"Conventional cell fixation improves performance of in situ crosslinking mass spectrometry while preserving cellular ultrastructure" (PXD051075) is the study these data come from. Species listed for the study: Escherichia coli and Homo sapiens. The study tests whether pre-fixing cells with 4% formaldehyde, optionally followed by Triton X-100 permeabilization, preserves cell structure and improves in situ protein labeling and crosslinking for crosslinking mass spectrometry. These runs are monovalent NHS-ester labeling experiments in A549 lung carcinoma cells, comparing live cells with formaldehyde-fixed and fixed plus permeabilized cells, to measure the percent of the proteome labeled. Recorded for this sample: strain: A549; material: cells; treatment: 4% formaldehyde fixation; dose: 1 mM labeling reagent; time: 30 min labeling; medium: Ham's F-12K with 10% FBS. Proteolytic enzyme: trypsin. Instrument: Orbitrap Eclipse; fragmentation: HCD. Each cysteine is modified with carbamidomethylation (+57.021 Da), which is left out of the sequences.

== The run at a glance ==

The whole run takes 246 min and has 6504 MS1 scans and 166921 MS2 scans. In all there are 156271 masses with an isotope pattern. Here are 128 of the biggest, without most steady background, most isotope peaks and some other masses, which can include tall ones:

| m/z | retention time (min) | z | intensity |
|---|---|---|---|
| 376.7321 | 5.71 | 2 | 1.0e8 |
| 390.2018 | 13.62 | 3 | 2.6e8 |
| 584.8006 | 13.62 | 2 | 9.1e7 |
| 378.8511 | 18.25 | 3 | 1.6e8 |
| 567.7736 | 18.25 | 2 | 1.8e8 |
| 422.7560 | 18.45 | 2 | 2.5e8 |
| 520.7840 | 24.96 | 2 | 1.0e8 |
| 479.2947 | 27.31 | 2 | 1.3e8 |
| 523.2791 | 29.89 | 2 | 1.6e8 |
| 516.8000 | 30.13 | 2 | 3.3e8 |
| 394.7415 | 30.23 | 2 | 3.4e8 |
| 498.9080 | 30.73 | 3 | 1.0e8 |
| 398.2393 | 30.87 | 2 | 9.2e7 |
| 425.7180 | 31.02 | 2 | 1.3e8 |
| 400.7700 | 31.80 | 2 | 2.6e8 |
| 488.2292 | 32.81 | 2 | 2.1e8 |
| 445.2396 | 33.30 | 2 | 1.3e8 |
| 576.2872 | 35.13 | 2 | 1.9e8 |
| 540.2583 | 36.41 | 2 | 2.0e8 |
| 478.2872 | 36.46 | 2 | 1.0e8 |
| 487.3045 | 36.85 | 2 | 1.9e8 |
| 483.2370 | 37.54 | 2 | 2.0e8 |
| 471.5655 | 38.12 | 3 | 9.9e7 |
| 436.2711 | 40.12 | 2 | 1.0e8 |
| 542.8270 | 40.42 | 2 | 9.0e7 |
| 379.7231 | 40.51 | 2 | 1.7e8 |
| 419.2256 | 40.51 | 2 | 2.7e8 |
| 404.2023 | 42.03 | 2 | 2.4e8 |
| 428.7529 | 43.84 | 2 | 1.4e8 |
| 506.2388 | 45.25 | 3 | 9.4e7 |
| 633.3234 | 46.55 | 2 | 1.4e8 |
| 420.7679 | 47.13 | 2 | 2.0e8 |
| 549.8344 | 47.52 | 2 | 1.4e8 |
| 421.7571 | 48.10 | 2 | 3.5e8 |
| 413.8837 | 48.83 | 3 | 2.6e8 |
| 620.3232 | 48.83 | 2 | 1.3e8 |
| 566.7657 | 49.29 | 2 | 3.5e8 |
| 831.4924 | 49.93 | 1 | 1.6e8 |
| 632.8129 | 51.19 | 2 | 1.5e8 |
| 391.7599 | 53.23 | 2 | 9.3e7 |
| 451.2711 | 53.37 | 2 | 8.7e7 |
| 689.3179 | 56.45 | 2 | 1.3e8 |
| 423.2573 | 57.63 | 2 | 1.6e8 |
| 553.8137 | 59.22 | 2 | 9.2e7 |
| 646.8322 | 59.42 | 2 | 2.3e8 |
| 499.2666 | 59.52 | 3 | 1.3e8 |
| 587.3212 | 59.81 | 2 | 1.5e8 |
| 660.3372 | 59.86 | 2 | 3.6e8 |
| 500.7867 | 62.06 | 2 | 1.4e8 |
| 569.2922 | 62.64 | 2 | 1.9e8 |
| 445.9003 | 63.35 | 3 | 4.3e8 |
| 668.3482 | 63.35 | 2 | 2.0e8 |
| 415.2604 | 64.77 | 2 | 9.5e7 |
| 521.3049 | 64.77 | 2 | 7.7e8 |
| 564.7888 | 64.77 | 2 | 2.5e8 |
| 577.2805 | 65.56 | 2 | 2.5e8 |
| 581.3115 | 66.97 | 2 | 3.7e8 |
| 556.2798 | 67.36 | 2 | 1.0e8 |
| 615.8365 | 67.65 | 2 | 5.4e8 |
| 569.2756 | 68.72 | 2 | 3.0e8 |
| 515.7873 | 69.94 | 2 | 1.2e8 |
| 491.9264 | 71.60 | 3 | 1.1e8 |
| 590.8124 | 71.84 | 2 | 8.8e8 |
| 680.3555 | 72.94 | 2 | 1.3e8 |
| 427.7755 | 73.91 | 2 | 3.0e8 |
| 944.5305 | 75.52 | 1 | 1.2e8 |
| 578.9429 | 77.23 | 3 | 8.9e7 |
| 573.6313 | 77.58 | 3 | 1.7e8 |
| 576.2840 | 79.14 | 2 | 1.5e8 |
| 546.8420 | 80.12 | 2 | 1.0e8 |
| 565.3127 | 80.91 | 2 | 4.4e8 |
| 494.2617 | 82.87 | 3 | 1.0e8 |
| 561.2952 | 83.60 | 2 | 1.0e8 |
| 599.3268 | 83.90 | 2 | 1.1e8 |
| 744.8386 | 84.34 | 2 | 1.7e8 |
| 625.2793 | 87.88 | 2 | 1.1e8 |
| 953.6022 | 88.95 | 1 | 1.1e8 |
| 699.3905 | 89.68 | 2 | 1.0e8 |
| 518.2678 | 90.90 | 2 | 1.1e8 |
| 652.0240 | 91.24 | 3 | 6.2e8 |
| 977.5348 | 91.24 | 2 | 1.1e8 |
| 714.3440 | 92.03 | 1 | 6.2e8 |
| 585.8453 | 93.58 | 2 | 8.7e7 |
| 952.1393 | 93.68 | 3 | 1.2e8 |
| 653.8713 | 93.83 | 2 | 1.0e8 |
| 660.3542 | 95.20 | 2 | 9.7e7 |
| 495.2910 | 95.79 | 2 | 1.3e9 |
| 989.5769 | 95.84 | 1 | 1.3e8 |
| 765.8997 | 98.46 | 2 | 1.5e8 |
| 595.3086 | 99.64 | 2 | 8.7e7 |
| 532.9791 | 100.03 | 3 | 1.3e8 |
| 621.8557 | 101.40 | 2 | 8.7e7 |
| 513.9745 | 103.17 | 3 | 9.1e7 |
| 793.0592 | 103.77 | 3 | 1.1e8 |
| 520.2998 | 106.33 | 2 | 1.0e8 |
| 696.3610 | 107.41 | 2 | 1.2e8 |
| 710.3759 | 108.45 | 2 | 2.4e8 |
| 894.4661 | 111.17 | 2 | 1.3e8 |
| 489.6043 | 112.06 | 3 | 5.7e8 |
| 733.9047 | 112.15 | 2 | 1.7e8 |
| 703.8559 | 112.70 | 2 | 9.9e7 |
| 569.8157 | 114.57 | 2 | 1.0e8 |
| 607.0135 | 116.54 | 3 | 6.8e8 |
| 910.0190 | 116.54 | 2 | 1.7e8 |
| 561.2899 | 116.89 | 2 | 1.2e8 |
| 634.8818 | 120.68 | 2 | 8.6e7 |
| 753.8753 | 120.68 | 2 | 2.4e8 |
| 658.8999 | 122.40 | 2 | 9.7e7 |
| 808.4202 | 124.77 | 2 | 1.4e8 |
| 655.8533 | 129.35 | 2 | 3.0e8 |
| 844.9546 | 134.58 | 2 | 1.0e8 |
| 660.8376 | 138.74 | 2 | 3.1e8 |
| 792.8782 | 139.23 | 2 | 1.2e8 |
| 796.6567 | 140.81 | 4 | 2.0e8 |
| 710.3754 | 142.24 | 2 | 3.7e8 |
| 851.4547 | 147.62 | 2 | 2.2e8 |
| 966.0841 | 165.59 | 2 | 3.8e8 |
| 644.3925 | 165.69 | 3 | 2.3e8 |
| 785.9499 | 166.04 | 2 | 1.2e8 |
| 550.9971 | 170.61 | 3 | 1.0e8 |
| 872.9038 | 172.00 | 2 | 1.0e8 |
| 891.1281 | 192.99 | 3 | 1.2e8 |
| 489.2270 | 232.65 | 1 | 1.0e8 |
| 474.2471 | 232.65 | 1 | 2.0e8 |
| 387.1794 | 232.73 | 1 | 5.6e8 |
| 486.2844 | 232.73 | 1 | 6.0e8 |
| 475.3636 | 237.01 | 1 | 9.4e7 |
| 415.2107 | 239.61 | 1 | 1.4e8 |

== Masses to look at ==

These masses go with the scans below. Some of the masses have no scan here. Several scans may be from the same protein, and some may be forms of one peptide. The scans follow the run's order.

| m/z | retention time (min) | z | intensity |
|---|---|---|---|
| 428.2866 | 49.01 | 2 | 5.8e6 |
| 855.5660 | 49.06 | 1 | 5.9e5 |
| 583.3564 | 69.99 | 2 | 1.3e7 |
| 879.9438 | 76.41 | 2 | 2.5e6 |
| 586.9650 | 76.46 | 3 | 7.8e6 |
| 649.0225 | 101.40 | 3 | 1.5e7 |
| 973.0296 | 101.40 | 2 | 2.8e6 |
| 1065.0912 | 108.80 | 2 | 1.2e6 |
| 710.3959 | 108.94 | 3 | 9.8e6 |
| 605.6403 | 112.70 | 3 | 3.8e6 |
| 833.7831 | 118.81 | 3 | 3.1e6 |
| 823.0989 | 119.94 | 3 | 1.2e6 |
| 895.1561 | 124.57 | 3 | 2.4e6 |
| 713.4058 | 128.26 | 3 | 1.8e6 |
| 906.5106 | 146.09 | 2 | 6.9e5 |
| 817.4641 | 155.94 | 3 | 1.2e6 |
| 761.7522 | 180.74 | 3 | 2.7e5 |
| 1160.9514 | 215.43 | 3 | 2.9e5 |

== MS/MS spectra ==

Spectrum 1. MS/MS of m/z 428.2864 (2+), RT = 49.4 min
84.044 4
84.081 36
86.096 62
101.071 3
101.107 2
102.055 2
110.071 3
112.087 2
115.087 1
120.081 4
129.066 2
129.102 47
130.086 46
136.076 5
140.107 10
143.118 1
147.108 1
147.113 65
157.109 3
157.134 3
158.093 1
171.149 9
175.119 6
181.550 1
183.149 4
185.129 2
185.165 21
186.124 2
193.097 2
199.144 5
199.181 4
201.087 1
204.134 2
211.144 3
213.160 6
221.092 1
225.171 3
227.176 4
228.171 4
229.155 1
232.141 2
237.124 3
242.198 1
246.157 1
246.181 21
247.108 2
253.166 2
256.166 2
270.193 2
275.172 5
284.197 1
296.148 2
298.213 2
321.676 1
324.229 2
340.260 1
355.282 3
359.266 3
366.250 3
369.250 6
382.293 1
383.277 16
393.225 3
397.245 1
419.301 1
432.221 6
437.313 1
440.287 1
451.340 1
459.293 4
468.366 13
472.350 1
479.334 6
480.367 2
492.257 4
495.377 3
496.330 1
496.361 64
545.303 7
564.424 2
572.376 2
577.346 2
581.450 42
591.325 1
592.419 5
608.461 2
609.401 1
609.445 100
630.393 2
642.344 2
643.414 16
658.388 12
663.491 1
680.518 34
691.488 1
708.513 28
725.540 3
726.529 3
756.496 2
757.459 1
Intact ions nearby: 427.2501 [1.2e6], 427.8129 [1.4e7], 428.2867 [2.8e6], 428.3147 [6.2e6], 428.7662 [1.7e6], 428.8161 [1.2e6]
Likeliest peptide: VIALK(+56.03)AGK
Chance of being right: 90%
Other contenders: none found
Fragment ions:
mz,ion
84.081,immonium K-NH3
86.096,immonium L/I
101.107,immonium K
129.102,y1-H2O
130.086,y1-NH3
147.113,y1
185.165,a2
186.124,y2-H2O
204.134,y2
213.160,b2
275.172,y3
284.197,b3
298.213,int(IAL)
369.250,int(ALK(+56.03))
440.287,int(ALK(+56.03)A)
459.293,y4
572.376,y5
643.414,y6
756.496,y7

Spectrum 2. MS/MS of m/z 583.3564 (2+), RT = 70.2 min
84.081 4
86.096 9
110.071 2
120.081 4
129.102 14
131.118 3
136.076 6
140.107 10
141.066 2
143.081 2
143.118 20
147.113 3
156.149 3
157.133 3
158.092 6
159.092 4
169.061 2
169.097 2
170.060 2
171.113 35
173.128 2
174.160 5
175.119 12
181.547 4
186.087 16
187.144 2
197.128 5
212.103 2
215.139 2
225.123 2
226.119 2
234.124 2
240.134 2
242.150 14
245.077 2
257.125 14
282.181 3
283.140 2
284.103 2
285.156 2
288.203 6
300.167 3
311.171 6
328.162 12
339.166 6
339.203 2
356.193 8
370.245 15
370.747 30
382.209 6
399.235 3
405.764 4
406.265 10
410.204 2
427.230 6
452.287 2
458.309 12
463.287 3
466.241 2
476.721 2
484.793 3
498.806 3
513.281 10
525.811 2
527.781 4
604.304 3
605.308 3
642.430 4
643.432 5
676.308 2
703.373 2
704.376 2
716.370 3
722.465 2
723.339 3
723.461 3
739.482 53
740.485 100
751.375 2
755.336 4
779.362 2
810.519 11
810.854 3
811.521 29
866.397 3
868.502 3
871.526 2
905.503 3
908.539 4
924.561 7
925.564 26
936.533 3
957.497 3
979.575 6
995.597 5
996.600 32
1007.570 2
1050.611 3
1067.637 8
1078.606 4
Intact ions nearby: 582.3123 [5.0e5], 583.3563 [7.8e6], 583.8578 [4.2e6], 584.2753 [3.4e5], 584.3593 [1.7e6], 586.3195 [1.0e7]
Likeliest peptide: VAANAPK(+56.03)GILR
Chance of being right: 90%
Other contenders: none found
Fragment ions:
mz,ion
86.096,immonium L/I
143.118,a2
158.092,y1-NH3
171.113,b2
175.119,y1
242.150,b3
257.125,int(AAN)
283.140,int(NAP)
288.203,y2
328.162,int(AANA)
339.166,b4-NH3
339.203,int(PK(+56.03)G)
356.193,b4
370.245,y6 2+
399.235,a5
405.764,y7 2+
410.204,b5-NH3
427.230,b5
452.287,int(PK(+56.03)GI)
458.309,y4
642.430,y5
739.482,y6
810.519,y7
924.561,y8
995.597,y9

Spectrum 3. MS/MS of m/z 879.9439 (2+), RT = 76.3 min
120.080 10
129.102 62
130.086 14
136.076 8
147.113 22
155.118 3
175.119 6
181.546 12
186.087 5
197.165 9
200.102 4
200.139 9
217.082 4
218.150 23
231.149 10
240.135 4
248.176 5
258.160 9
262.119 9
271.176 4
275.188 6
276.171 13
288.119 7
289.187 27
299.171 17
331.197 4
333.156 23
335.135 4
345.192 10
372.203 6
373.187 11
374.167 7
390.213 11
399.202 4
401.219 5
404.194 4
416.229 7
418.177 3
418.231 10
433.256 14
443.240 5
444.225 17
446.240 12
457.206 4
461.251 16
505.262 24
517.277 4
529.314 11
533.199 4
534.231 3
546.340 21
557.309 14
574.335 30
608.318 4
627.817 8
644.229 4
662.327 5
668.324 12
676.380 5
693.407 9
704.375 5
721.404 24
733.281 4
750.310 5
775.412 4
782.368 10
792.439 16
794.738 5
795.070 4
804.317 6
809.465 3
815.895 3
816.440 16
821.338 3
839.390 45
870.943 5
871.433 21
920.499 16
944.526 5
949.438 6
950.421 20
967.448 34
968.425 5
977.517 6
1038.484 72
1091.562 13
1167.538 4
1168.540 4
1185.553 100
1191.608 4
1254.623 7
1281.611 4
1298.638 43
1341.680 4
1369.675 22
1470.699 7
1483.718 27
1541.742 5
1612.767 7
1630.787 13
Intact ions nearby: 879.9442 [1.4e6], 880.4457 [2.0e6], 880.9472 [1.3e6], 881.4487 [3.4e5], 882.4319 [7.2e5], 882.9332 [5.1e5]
Likeliest peptide: KFNALFAQGNYSEAAK
Chance of being right: 99%
Other contenders: none found
Fragment ions:
mz,ion
120.080,immonium F
129.102,y1-H2O
130.086,y1-NH3
136.076,immonium Y
147.113,y1
186.087,int(NA)
200.102,int(AQ)
200.139,y2-H2O
217.082,int(SE)
218.150,y2
248.176,a2
258.160,b2-H2O
262.119,int(FN)
271.176,y3-H2O
276.171,b2
288.119,int(SEA)
289.187,y3
299.171,int(NAL)
333.156,int(FNA)
335.135,int(GNY)
372.203,b3-H2O
373.187,b3-NH3
390.213,b3
404.194,int(FAQG)
418.231,y4
433.256,a4
443.240,b4-H2O
444.225,b4-NH3
446.240,int(FNAL)
461.251,b4
505.262,y5
546.340,a5
557.309,b5-NH3
574.335,b5
627.817,b11 2+
662.327,b12-H2O 2+
668.324,y6
693.407,a6
704.375,b6-NH3
721.404,b6
775.412,b7-NH3
782.368,y7
792.439,b7
815.895,y15 2+
839.390,y8
870.943,precursor-H2O 2+
871.433,precursor-NH3 2+
920.499,b8
949.438,y9-H2O
950.421,y9-NH3
967.448,y9
977.517,b9
1038.484,y10
1091.562,b10
1167.538,y11-H2O
1168.540,y11-H2O iso1
1185.553,y11
1254.623,b11
1281.611,y12-NH3
1298.638,y12
1369.675,y13
1470.699,b13
1483.718,y14
1541.742,b14
1612.767,b15
1630.787,y15

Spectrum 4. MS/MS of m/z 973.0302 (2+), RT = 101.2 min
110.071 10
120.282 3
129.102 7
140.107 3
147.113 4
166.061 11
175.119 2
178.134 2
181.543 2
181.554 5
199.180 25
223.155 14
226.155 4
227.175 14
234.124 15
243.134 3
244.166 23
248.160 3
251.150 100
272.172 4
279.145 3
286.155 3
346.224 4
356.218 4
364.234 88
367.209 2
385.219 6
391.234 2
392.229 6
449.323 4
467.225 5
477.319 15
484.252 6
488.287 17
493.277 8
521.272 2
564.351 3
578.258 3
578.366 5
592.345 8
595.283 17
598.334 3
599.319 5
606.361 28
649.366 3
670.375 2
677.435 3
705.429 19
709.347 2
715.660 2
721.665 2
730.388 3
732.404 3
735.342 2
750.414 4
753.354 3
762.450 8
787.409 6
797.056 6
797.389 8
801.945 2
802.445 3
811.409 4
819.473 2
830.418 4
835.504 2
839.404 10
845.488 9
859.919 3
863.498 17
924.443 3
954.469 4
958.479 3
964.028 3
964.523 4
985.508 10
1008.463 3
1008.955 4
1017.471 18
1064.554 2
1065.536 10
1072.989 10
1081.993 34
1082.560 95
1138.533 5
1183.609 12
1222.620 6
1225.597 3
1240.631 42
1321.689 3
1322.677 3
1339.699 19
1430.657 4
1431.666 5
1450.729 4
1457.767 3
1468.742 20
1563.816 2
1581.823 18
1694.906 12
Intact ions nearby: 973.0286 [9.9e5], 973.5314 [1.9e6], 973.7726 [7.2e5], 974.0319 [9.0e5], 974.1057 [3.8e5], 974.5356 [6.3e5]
Likeliest peptide: LHIIEVGTPPTGNQPFPK
Chance of being right: 99%
Other contenders: none found
Fragment ions:
mz,ion
110.071,immonium H
129.102,y1-H2O
147.113,y1
199.180,int(II-CO)
223.155,a2
226.155,y2-H2O
227.175,int(II)
243.134,int(IE)
244.166,y2
251.150,b2
346.224,b3-H2O
356.218,int(IIE)
364.234,b3
391.234,y3
449.323,a4
467.225,int(PPTGN)
477.319,b4
484.252,y9-H2O 2+
488.287,y4
493.277,int(HIIE)
578.366,a5
595.283,int(PPTGNQ)
599.319,y5-NH3
606.361,b5
677.435,a6
705.429,b6
730.388,y6
762.450,b7
787.409,y7
835.504,a8
845.488,b8-H2O
863.498,b8
964.028,precursor-H2O 2+
964.523,precursor-NH3 2+
985.508,y9
1064.554,y10-H2O
1065.536,y10-NH3
1082.560,y10
1183.609,y11
1222.620,y12-H2O
1240.631,y12
1321.689,y13-H2O
1322.677,y13-NH3
1339.699,y13
1450.729,y14-H2O
1457.767,b14
1468.742,y14
1563.816,y15-H2O
1581.823,y15
1694.906,y16

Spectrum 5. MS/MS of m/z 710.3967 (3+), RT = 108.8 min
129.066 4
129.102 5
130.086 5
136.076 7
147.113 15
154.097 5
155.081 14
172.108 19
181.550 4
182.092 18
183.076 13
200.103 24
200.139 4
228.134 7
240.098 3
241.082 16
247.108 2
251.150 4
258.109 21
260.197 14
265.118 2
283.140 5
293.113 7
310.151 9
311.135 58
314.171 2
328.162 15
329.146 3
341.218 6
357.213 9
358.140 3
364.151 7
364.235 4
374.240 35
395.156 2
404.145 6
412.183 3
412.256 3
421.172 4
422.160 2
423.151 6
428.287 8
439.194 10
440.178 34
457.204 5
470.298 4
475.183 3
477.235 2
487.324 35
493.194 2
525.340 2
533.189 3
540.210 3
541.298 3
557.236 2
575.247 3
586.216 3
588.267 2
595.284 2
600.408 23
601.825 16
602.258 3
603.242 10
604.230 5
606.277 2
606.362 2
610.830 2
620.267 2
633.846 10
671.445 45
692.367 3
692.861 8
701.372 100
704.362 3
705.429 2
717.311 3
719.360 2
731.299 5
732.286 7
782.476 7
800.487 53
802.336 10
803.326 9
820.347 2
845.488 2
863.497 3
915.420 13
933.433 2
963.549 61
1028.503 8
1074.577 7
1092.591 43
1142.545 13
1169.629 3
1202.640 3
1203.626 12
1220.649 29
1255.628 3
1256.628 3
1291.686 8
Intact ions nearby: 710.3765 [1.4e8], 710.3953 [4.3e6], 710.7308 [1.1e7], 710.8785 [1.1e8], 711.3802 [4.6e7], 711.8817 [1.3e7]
Likeliest peptide: LHIIEVGTPPTGNQPFPK(+56.03)K
Chance of being right: 35%
Other contenders: something else - 65%
Fragment ions:
mz,ion
129.102,y1-H2O
130.086,y1-NH3
147.113,y1
251.150,b2
364.235,b3
428.287,y3
606.362,b5
633.846,y11 2+
704.362,y13-NH3 2+
705.429,b6
845.488,b8-H2O
863.497,b8
1169.629,y10

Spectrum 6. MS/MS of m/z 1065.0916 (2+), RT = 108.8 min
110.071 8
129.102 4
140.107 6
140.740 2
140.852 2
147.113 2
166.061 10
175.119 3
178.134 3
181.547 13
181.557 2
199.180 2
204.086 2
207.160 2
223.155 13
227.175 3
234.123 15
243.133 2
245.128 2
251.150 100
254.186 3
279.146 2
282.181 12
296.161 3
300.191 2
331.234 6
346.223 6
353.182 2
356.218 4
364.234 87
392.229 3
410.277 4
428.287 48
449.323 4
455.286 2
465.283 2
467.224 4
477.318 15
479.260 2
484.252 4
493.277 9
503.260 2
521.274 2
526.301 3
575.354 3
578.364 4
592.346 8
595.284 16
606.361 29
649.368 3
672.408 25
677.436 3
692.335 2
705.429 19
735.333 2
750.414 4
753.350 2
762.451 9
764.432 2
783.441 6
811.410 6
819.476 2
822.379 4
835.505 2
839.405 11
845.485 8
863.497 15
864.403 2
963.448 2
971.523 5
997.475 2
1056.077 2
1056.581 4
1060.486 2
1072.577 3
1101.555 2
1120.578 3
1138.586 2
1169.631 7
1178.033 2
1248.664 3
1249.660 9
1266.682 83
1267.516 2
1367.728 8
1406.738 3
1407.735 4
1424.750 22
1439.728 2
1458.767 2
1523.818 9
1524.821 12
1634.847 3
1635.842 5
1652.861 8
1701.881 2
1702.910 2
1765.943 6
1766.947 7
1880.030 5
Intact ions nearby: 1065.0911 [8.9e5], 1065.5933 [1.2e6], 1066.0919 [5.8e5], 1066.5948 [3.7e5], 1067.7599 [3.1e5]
Relative to scan 4, the neutral mass is about 184.12 Da heavier. Shared peaks include scan 4's b2, b3, b4, b5, b6, b7, b8 and y1. Shifted by that mass: scan 4's y2 to 428.287 (y3 here), y3 to 575.354 (y4 here), y4 to 672.408 (y5 here), y7 to 971.523 (y8 here), y9 to 1169.631 (y10 here).
Likeliest peptide: LHIIEVGTPPTGNQPFPK(+56.03)K
Chance of being right: 90%
Other contenders: none found
Fragment ions:
mz,ion
110.071,immonium H
129.102,y1-H2O
147.113,y1
199.180,int(II-CO)
223.155,a2
227.175,int(II)
243.133,int(IE)
245.128,int(PF)
251.150,b2
254.186,int(PK(+56.03)-CO)
282.181,int(PK(+56.03))
296.161,int(TPP)
331.234,y2
346.223,b3-H2O
353.182,int(GTPP)
356.218,int(IIE)
364.234,b3
410.277,y3-H2O
428.287,y3
449.323,a4
455.286,int(IIEV)
467.224,int(PPTGN)
477.318,b4
493.277,int(HIIE)
526.301,int(PFPK(+56.03))
575.354,y4
578.364,a5
595.284,int(PPTGNQ)
606.361,b5
672.408,y5
677.436,a6
705.429,b6
762.451,b7
783.441,y6-NH3
835.505,a8
845.485,b8-H2O
863.497,b8
971.523,y8
1056.077,precursor-H2O 2+
1056.581,precursor-NH3 2+
1072.577,y9
1169.631,y10
1248.664,y11-H2O
1249.660,y11-NH3
1266.682,y11
1367.728,y12
1406.738,y13-H2O
1407.735,y13-NH3
1424.750,y13
1523.818,y14
1524.821,y14 iso1
1634.847,y15-H2O
1635.842,y15-NH3
1652.861,y15
1701.881,b16
1765.943,y16
1766.947,y16 iso1

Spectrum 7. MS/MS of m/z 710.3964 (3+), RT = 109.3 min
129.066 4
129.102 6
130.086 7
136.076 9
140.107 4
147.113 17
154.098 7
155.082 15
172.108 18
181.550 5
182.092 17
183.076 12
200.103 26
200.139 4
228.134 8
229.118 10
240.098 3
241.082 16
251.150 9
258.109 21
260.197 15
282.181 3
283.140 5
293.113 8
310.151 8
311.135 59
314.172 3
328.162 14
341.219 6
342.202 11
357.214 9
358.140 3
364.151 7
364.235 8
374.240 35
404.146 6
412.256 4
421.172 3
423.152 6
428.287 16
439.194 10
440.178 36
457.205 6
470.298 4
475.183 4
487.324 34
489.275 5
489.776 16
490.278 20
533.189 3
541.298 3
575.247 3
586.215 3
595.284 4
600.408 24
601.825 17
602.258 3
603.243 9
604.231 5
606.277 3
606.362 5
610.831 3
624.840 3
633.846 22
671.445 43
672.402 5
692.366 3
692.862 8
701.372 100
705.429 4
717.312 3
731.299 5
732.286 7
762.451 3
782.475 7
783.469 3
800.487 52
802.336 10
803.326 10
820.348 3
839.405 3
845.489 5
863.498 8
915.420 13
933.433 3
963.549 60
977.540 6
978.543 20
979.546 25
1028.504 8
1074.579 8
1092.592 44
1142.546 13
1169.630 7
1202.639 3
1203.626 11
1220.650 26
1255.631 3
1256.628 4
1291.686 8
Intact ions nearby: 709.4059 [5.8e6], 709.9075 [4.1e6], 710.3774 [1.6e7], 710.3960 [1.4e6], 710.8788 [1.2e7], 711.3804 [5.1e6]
Likeliest peptide: LHIIEVGTPPTGNQPFPK(+56.03)K
Chance of being right: 35%
Other contenders: something else - 65%
Fragment ions:
mz,ion
129.102,y1-H2O
130.086,y1-NH3
147.113,y1
251.150,b2
364.235,b3
428.287,y3
606.362,b5
624.840,y11-H2O 2+
633.846,y11 2+
672.402,y5
705.429,b6
762.451,b7
845.489,b8-H2O
863.498,b8
1169.630,y10

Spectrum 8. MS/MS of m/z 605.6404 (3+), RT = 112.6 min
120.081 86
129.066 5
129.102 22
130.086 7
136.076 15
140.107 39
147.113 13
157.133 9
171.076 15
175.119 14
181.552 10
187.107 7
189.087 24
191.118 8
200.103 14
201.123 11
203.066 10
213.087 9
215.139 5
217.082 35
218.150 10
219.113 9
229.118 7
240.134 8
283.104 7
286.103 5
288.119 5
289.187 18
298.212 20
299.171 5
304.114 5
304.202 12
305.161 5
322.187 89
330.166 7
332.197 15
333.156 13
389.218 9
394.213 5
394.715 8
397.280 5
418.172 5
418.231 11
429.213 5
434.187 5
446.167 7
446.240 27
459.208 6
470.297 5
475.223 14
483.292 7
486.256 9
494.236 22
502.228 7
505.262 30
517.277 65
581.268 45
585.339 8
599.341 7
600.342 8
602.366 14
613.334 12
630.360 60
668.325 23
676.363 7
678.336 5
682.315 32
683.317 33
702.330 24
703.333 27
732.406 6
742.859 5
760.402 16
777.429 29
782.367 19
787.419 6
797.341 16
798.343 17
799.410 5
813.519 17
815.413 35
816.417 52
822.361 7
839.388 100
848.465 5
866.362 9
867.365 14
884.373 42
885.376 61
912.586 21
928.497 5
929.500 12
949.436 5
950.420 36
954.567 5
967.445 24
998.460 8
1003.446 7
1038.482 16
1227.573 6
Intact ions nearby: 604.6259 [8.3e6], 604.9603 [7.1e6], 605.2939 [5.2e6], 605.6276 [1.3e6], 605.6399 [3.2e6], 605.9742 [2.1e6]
Compared with scan 3, the neutral mass is about 56.03 Da heavier. Shared peaks include that scan's y3, y4, y5, y6, y7, y8, y9 and y10. Shifted by that mass: that scan's b2 to 332.197, b3 to 446.240, b4 to 517.277, b5 to 630.360, b6 to 777.429.
Likeliest peptide: K(+56.03)FNALFAQGNYSEAAK
Chance of being right: 80%
Other contenders: (+56.03)-KFNALFAQGNYSEAAK - 10%
Same sequence; the site is what is uncertain.
Fragment ions for the leading candidate:
mz,ion
120.081,immonium F
129.102,y1-H2O
130.086,y1-NH3
136.076,immonium Y
147.113,y1
157.133,a1
189.087,int(SE-CO)
191.118,int(FA-CO)
200.103,int(AQ)
201.123,y2-NH3
217.082,int(SE)
218.150,y2
219.113,int(FA)
288.119,int(SEA)
289.187,y3
299.171,int(NAL)
304.202,a2
332.197,b2
333.156,int(FNA)
389.218,b6 2+
418.231,y4
429.213,b3-NH3
446.240,b3
475.223,y9-H2O 2+
505.262,y5
517.277,b4
602.366,a5
613.334,b5-NH3
630.360,b5
668.325,y6
760.402,b6-NH3
777.429,b6
782.367,y7
822.361,y8-NH3
839.388,y8
848.465,b7
949.436,y9-H2O
950.420,y9-NH3
967.445,y9
1038.482,y10

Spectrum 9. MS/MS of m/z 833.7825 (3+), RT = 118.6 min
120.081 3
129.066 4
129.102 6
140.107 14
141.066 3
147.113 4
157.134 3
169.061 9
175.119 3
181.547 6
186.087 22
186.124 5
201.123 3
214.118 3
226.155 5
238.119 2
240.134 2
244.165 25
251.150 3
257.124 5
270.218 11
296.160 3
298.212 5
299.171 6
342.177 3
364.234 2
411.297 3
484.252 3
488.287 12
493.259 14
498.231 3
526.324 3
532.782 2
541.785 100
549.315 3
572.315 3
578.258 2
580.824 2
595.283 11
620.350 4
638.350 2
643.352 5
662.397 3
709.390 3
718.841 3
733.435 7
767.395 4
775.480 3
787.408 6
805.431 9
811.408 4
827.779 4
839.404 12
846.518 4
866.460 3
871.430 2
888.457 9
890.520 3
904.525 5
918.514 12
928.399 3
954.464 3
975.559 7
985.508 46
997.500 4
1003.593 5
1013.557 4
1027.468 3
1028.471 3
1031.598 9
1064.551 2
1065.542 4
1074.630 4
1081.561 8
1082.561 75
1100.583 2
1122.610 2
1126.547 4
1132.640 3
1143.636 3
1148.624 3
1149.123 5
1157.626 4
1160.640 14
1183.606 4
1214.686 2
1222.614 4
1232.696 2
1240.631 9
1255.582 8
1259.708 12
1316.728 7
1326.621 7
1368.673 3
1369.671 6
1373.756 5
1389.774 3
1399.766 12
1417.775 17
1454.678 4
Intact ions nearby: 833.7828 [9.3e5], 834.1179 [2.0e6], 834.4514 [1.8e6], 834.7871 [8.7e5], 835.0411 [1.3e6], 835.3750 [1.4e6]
Compared with scan 4, this peptide measures about 554.28 Da heavier. Shared peaks include that scan's y1, y2, y4, y7, y9, y10, y11 and y12. Shifted by that mass: scan 4's b2 to 805.431 (b8 here), b3 to 918.514 (b9 here), b4 to 1031.598 (b10 here), b5 to 1160.640 (b11 here), b6 to 1259.708 (b12 here).
Likeliest peptide: GQAGGK(+56.03)LHIIEVGTPPTGNQPFPK
Chance of being right: 90%
Other contenders: none found
Fragment ions:
mz,ion
120.081,immonium F
129.066,int(AG)
129.102,y1-H2O
147.113,y1
169.061,b2-NH3
186.087,b2
226.155,y2-H2O
244.165,y2
251.150,int(LH)
257.124,b3
270.218,int(K(+56.03)L-CO)
296.160,int(TPP)
298.212,int(K(+56.03)L)
299.171,int(GGK(+56.03))
364.234,int(LHI)
484.252,y9-H2O 2+
488.287,y4
493.259,y9 2+
498.231,int(PTGNQ)
532.782,y10-H2O 2+
541.785,y10 2+
572.315,b11-NH3 2+
580.824,b11 2+
595.283,int(PPTGNQ)
709.390,b14 2+
787.408,y7
805.431,b8
827.779,precursor-H2O 3+
871.430,y8-NH3
888.457,y8
890.520,a9
918.514,b9
985.508,y9
1031.598,b10
1064.551,y10-H2O
1065.542,y10-NH3
1082.561,y10
1132.640,a11
1148.624,y22-H2O 2+
1149.123,y22-NH3 2+
1157.626,y22 2+
1160.640,b11
1183.606,y11
1222.614,y12-H2O
1240.631,y12
1259.708,b12
1316.728,b13
1389.774,a14
1399.766,b14-H2O
1417.775,b14

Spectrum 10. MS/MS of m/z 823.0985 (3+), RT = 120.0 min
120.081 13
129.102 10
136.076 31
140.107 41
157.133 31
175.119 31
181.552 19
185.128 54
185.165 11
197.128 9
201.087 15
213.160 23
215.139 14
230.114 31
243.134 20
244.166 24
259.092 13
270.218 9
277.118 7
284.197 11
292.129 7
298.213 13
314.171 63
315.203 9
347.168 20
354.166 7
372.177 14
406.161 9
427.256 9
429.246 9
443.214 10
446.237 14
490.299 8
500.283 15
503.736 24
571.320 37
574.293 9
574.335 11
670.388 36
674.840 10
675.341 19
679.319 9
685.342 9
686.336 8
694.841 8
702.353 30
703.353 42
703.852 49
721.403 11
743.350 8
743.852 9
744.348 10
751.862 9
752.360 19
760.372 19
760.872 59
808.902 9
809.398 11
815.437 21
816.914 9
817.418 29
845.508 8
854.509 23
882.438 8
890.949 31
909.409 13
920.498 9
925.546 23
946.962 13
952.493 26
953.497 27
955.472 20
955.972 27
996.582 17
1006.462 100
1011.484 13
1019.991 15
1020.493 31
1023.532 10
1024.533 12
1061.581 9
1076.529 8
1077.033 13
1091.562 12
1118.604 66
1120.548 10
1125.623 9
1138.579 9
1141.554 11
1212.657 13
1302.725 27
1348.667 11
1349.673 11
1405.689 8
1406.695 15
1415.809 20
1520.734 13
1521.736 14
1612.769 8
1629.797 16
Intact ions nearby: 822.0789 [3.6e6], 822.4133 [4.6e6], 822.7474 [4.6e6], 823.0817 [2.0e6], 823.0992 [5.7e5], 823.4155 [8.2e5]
Likeliest peptide: KFNALFAQGNYSEAAK(+56.03)VAANAPK selected as M+1
Chance of being right: 90%
Other contenders: none found
Fragment ions:
mz,ion
120.081,immonium F
129.102,y1-H2O
136.076,immonium Y
244.166,y2
315.203,y3
429.246,y4
500.283,y5
571.320,y6
574.335,b5
670.388,y7
721.403,b6
854.509,y8
920.498,b8
925.546,y9
996.582,y10
1091.562,b10
1125.623,y11
1212.657,y12
1612.769,b15

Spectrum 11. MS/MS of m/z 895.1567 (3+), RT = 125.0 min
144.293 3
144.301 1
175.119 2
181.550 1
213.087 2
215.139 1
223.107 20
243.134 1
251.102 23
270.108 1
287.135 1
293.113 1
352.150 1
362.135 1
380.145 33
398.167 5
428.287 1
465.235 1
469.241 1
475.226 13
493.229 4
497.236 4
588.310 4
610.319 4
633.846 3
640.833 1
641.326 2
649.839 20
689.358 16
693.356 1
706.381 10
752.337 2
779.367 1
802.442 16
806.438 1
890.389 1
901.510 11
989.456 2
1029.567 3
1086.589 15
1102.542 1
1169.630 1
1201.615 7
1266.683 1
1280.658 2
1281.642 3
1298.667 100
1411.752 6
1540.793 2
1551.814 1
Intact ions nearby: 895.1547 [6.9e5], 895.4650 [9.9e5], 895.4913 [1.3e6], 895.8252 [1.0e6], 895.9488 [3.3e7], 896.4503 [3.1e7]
Likeliest peptide: GQAGGK(+56.03)LHIIEVGTPPTGNQPFPKK(+56.03)
Chance of being right: 35%
Other contenders: something else - 65%
Fragment ions:
mz,ion
428.287,y3
633.846,y11 2+
806.438,b16 2+
1169.630,y10
1266.683,y11

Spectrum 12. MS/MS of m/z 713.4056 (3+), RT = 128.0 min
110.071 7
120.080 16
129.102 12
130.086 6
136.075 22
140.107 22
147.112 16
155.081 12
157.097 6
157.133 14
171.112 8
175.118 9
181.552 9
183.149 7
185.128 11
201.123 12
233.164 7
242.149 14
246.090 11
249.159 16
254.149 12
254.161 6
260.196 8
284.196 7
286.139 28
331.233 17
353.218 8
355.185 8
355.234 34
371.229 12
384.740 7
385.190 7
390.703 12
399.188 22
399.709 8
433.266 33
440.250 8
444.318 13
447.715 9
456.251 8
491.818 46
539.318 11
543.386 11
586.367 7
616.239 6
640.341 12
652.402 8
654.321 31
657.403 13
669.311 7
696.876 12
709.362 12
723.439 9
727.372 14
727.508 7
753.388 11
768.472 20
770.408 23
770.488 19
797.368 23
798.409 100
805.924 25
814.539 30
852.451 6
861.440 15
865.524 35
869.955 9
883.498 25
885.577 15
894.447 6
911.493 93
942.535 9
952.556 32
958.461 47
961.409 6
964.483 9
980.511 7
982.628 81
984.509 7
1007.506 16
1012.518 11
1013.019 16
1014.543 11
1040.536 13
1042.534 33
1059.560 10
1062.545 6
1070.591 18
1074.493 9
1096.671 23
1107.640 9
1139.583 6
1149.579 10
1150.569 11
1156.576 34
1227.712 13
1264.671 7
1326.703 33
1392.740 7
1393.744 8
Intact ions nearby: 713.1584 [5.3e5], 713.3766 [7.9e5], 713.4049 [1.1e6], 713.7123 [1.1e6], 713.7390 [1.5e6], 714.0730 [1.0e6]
Likeliest peptide: RPISADSAIMNPASK(+56.03)VIALK
Chance of being right: 90%
Other contenders: none found
Fragment ions:
mz,ion
129.102,y1-H2O
130.086,y1-NH3
147.112,y1
157.133,int(AI-CO)
175.118,b3-H2O 2+
185.128,int(AI)
201.123,int(IS)
246.090,int(MN)
254.161,b2
260.196,y2
284.196,int(K(+56.03)V)
331.233,y3
353.218,int(SK(+56.03)V-H2O)
355.185,b7-H2O 2+
371.229,int(SK(+56.03)V)
390.703,b8-H2O 2+
399.709,b8 2+
440.250,int(PASK(+56.03))
444.318,y4
456.251,b9 2+
491.818,y9 2+
539.318,int(PASK(+56.03)V)
543.386,y5
640.341,b6
652.402,int(PASK(+56.03)VI)
654.321,b13-NH3 2+
709.362,b7-H2O
727.372,b7
727.508,y6
798.409,b8
814.539,y7
883.498,a9
885.577,y8
911.493,b9
982.628,y9
1014.543,a10
1042.534,b10
1096.671,y10
1156.576,b11
1227.712,y11

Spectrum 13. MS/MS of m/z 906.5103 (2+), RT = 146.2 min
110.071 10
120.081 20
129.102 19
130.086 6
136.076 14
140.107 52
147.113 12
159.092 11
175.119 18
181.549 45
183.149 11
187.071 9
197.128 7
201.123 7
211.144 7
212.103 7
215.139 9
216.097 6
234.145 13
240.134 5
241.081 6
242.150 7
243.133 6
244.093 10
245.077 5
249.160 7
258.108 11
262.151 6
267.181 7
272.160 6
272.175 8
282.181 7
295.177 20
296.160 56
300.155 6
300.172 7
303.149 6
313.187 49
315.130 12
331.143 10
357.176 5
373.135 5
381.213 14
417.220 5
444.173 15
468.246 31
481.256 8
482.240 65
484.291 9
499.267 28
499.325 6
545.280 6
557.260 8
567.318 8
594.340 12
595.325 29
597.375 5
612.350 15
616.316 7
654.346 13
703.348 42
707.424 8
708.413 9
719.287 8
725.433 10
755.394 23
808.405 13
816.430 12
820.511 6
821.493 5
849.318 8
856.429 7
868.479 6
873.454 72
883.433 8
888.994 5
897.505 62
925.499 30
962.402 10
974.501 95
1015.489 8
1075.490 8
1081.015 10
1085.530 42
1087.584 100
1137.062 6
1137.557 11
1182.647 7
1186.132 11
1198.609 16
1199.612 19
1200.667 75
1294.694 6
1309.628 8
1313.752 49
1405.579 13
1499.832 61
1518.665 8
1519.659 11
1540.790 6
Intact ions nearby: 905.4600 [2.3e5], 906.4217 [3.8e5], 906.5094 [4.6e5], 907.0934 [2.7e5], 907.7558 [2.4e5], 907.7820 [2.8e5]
Likeliest peptide: QK(+56.03)WLLLTGISAQQNR
Chance of being right: 90%
Other contenders: none found
Fragment ions:
mz,ion
159.092,immonium W
175.119,y1
197.128,int(LT-H2O)
201.123,int(IS)
215.139,int(LT)
272.160,int(LTG)
272.175,int(WL-CO)
295.177,b2-H2O
296.160,b2-NH3
300.172,int(WL)
313.187,b2
417.220,y3
481.256,b3-H2O
482.240,b3-NH3
484.291,int(K(+56.03)WL)
499.267,b3
545.280,y4
594.340,b4-H2O
595.325,b4-NH3
597.375,int(K(+56.03)WLL)
612.350,b4
616.316,y5
703.348,y6
707.424,b5-H2O
708.413,b5-NH3
725.433,b5
816.430,y7
820.511,b6-H2O
821.493,b6-NH3
856.429,y8-NH3
873.454,y8
897.505,precursor-H2O 2+
974.501,y9
1087.584,y10
1200.667,y11
1313.752,y12
1499.832,y13

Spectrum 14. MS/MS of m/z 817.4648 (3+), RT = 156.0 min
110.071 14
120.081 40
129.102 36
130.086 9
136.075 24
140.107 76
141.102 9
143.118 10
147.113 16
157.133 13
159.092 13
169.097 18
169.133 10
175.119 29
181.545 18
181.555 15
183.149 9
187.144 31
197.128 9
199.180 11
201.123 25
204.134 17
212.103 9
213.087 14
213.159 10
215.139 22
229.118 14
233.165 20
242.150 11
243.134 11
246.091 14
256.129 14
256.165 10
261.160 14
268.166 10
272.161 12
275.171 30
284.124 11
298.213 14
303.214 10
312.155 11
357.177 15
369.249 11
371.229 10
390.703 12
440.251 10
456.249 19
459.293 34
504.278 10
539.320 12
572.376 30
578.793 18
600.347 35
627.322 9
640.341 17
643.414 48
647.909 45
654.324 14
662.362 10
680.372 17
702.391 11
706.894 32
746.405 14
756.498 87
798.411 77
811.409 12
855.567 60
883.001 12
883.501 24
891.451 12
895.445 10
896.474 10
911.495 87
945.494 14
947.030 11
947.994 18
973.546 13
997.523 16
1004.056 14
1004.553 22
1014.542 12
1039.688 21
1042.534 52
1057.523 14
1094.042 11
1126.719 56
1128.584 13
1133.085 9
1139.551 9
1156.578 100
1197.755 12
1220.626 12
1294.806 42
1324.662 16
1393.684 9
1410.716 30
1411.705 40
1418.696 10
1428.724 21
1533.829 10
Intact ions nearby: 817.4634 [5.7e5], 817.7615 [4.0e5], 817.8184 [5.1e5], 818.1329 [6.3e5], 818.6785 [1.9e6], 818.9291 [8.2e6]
Compared with scan 12, the neutral mass is about 312.18 Da heavier. Recurring here: scan 12's b6, b8, b9, b9 2+, b10, b11 and y1. Moved by the same mass: scan 12's y2 to 572.376 (y5 here), y3 to 643.414 (y6 here), y4 to 756.498 (y7 here), y5 to 855.567 (y8 here), y6 to 1039.688 (y9 here).
Likeliest peptide: RPISADSAIMNPASK(+56.03)VIALK(+56.03)AGK
Chance of being right: 90%
Other contenders: none found
Fragment ions:
mz,ion
129.102,y1-H2O
130.086,y1-NH3
141.102,int(PA-CO)
147.113,y1
169.097,int(PA)
175.119,b3-H2O 2+
201.123,int(IS)
204.134,y2
212.103,int(NP)
213.159,int(VI)
246.091,int(MN)
256.129,int(PAS)
256.165,int(K(+56.03)A)
272.161,int(SK(+56.03))
275.171,y3
298.213,int(LK(+56.03))
369.249,int(ALK(+56.03))
371.229,int(SK(+56.03)V)
390.703,b8-H2O 2+
440.251,int(PASK(+56.03))
456.249,b9 2+
459.293,y4
539.320,int(PASK(+56.03)V)
572.376,y5
578.793,b11 2+
627.322,b12 2+
640.341,b6
643.414,y6
647.909,y12 2+
654.324,b13-NH3 2+
756.498,y7
798.411,b8
855.567,y8
883.501,a9
911.495,b9
1014.542,a10
1039.688,y9
1042.534,b10
1126.719,y10
1128.584,a11
1139.551,b11-NH3
1156.578,b11
1197.755,y11
1294.806,y12
1324.662,b13
1393.684,b14-H2O
1411.705,b14

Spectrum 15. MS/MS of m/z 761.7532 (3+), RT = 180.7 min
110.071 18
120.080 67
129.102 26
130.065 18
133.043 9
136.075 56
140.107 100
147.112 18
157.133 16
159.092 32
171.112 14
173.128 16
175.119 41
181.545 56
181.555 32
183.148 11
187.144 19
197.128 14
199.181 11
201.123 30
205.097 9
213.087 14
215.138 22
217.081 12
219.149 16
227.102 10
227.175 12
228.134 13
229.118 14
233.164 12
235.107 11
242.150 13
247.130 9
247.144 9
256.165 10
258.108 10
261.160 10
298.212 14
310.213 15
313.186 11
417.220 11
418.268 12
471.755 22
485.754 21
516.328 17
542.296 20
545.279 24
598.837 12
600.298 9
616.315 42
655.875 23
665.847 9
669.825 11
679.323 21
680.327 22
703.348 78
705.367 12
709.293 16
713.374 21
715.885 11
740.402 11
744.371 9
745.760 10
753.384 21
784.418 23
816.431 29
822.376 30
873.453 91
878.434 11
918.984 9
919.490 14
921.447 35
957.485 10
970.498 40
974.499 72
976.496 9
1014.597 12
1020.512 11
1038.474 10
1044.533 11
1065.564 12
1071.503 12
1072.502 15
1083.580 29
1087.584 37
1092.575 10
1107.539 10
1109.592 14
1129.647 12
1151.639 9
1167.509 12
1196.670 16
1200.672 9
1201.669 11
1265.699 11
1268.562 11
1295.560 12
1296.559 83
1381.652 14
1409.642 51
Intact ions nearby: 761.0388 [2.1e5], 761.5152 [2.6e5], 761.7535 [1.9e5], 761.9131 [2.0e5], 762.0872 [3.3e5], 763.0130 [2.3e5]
Likeliest peptide: TDAK(+56.03)QK(+56.03)WLLLTGISAQQNR
Chance of being right: 35%
Other contenders: something else - 65%
Fragment ions:
mz,ion
159.092,immonium W
175.119,y1
217.081,b2
417.220,y3
485.754,b7 2+
542.296,b8 2+
545.279,y4
598.837,b9 2+
600.298,b5
616.315,y5
703.348,y6
784.418,b6
816.431,y7
873.453,y8
970.498,b7
974.499,y9
1065.564,b8-H2O
1083.580,b8
1087.584,y10
1196.670,b9
1200.672,y11
1201.669,y11 iso1

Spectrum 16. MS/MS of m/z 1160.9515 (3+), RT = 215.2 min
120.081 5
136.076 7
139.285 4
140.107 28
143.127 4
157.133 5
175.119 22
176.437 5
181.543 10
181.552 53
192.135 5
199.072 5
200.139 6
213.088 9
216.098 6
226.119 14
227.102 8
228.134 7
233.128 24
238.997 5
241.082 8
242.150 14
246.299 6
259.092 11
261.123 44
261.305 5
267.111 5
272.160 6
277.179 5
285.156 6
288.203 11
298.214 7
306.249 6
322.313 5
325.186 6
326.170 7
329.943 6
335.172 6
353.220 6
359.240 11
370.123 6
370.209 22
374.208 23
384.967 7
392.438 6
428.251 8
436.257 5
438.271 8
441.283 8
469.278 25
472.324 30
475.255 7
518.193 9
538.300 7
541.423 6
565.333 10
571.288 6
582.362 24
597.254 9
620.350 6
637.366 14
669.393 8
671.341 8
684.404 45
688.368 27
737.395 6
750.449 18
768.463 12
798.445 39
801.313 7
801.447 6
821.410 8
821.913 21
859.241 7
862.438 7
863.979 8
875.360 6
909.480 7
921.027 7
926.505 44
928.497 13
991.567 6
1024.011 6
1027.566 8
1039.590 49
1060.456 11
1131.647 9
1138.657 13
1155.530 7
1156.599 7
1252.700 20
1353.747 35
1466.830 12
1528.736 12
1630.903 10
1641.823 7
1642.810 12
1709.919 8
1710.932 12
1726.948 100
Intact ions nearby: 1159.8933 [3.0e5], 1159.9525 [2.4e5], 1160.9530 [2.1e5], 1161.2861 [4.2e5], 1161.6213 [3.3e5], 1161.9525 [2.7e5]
Likeliest peptide: K(+56.03)GQVLSVCVEEENIIPYITNVLQNPDLALR
Chance of being right: 85%
Other contenders: something else - 15%
Fragment ions:
mz,ion
136.076,immonium Y
157.133,a1
175.119,y1
200.139,int(QV-CO)
213.088,int(PD)
216.098,int(TN)
228.134,int(QV)
233.128,int(PY-CO)
241.082,int(EE-H2O)
242.150,b2
259.092,int(EE)
261.123,int(PY)
285.156,int(GQV)
288.203,y2
298.214,int(LAL)
326.170,int(PDL)
359.240,y3
370.209,b3
374.208,int(IPY)
428.251,int(QVLS)
438.271,int(NIIP)
441.283,a4
469.278,b4
472.324,y4
475.255,int(PYIT)
518.193,int(CVEE)
565.333,b5-NH3
582.362,b5
669.393,b6
684.404,y6
688.368,int(PYITNV)
750.449,b7-H2O
768.463,b7
798.445,y7
821.410,b14 2+
863.979,y15 2+
909.480,y8-NH3
926.505,y8
928.497,b8
1027.566,b9
1039.590,y9
1138.657,y10
1156.599,b10
1252.700,y11
1353.747,y12
1466.830,y13
1528.736,b13
1641.823,b14
1709.919,y15-NH3
1710.932,y15-NH3 iso1
1726.948,y15

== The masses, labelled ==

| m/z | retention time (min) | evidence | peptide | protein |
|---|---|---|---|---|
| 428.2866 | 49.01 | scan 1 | VIALK(+56.03)AGK | CLTC (or a close relative) |
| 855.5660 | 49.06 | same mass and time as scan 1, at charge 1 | VIALK(+56.03)AGK | CLTC (or a close relative) |
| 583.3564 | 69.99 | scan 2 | VAANAPK(+56.03)GILR | CLTC |
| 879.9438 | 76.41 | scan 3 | KFNALFAQGNYSEAAK | CLTC |
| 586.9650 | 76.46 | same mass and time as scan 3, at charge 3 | KFNALFAQGNYSEAAK | CLTC |
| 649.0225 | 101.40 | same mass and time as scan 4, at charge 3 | LHIIEVGTPPTGNQPFPK | CLTC |
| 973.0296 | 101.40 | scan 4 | LHIIEVGTPPTGNQPFPK | CLTC |
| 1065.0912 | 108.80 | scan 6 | LHIIEVGTPPTGNQPFPK(+56.03)K | CLTC |
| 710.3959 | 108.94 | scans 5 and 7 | LHIIEVGTPPTGNQPFPK(+56.03)K (only a guess) | CLTC, if the peptide is right |
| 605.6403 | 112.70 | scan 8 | K(+56.03)FNALFAQGNYSEAAK (site uncertain) | CLTC |
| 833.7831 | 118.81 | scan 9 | GQAGGK(+56.03)LHIIEVGTPPTGNQPFPK | CLTC |
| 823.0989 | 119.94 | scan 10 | KFNALFAQGNYSEAAK(+56.03)VAANAPK selected as M+1 | CLTC |
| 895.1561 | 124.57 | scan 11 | GQAGGK(+56.03)LHIIEVGTPPTGNQPFPKK(+56.03) (only a guess) | CLTC, if the peptide is right |
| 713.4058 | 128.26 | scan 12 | RPISADSAIMNPASK(+56.03)VIALK | CLTC |
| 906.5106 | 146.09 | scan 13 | QK(+56.03)WLLLTGISAQQNR | CLTC |
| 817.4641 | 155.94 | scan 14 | RPISADSAIMNPASK(+56.03)VIALK(+56.03)AGK | CLTC |
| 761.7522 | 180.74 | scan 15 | TDAK(+56.03)QK(+56.03)WLLLTGISAQQNR (only a guess) | CLTC, if the peptide is right |
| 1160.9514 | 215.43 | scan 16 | K(+56.03)GQVLSVCVEEENIIPYITNVLQNPDLALR | CLTC |

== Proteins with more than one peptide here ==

- Scans 1, 2, 3, 4, 6, 8, 9, 10, 12, 13, 14 and 16: 11 peptides of Clathrin heavy chain 1 (CLTC, Q00610). These scans cover residues 64-86, 162-176, 222-246, 321-350 and 367-393 of its 1675 residues. 1 of the peptides could also come from a close relative. Scans 5, 7, 11 and 15 may belong here too.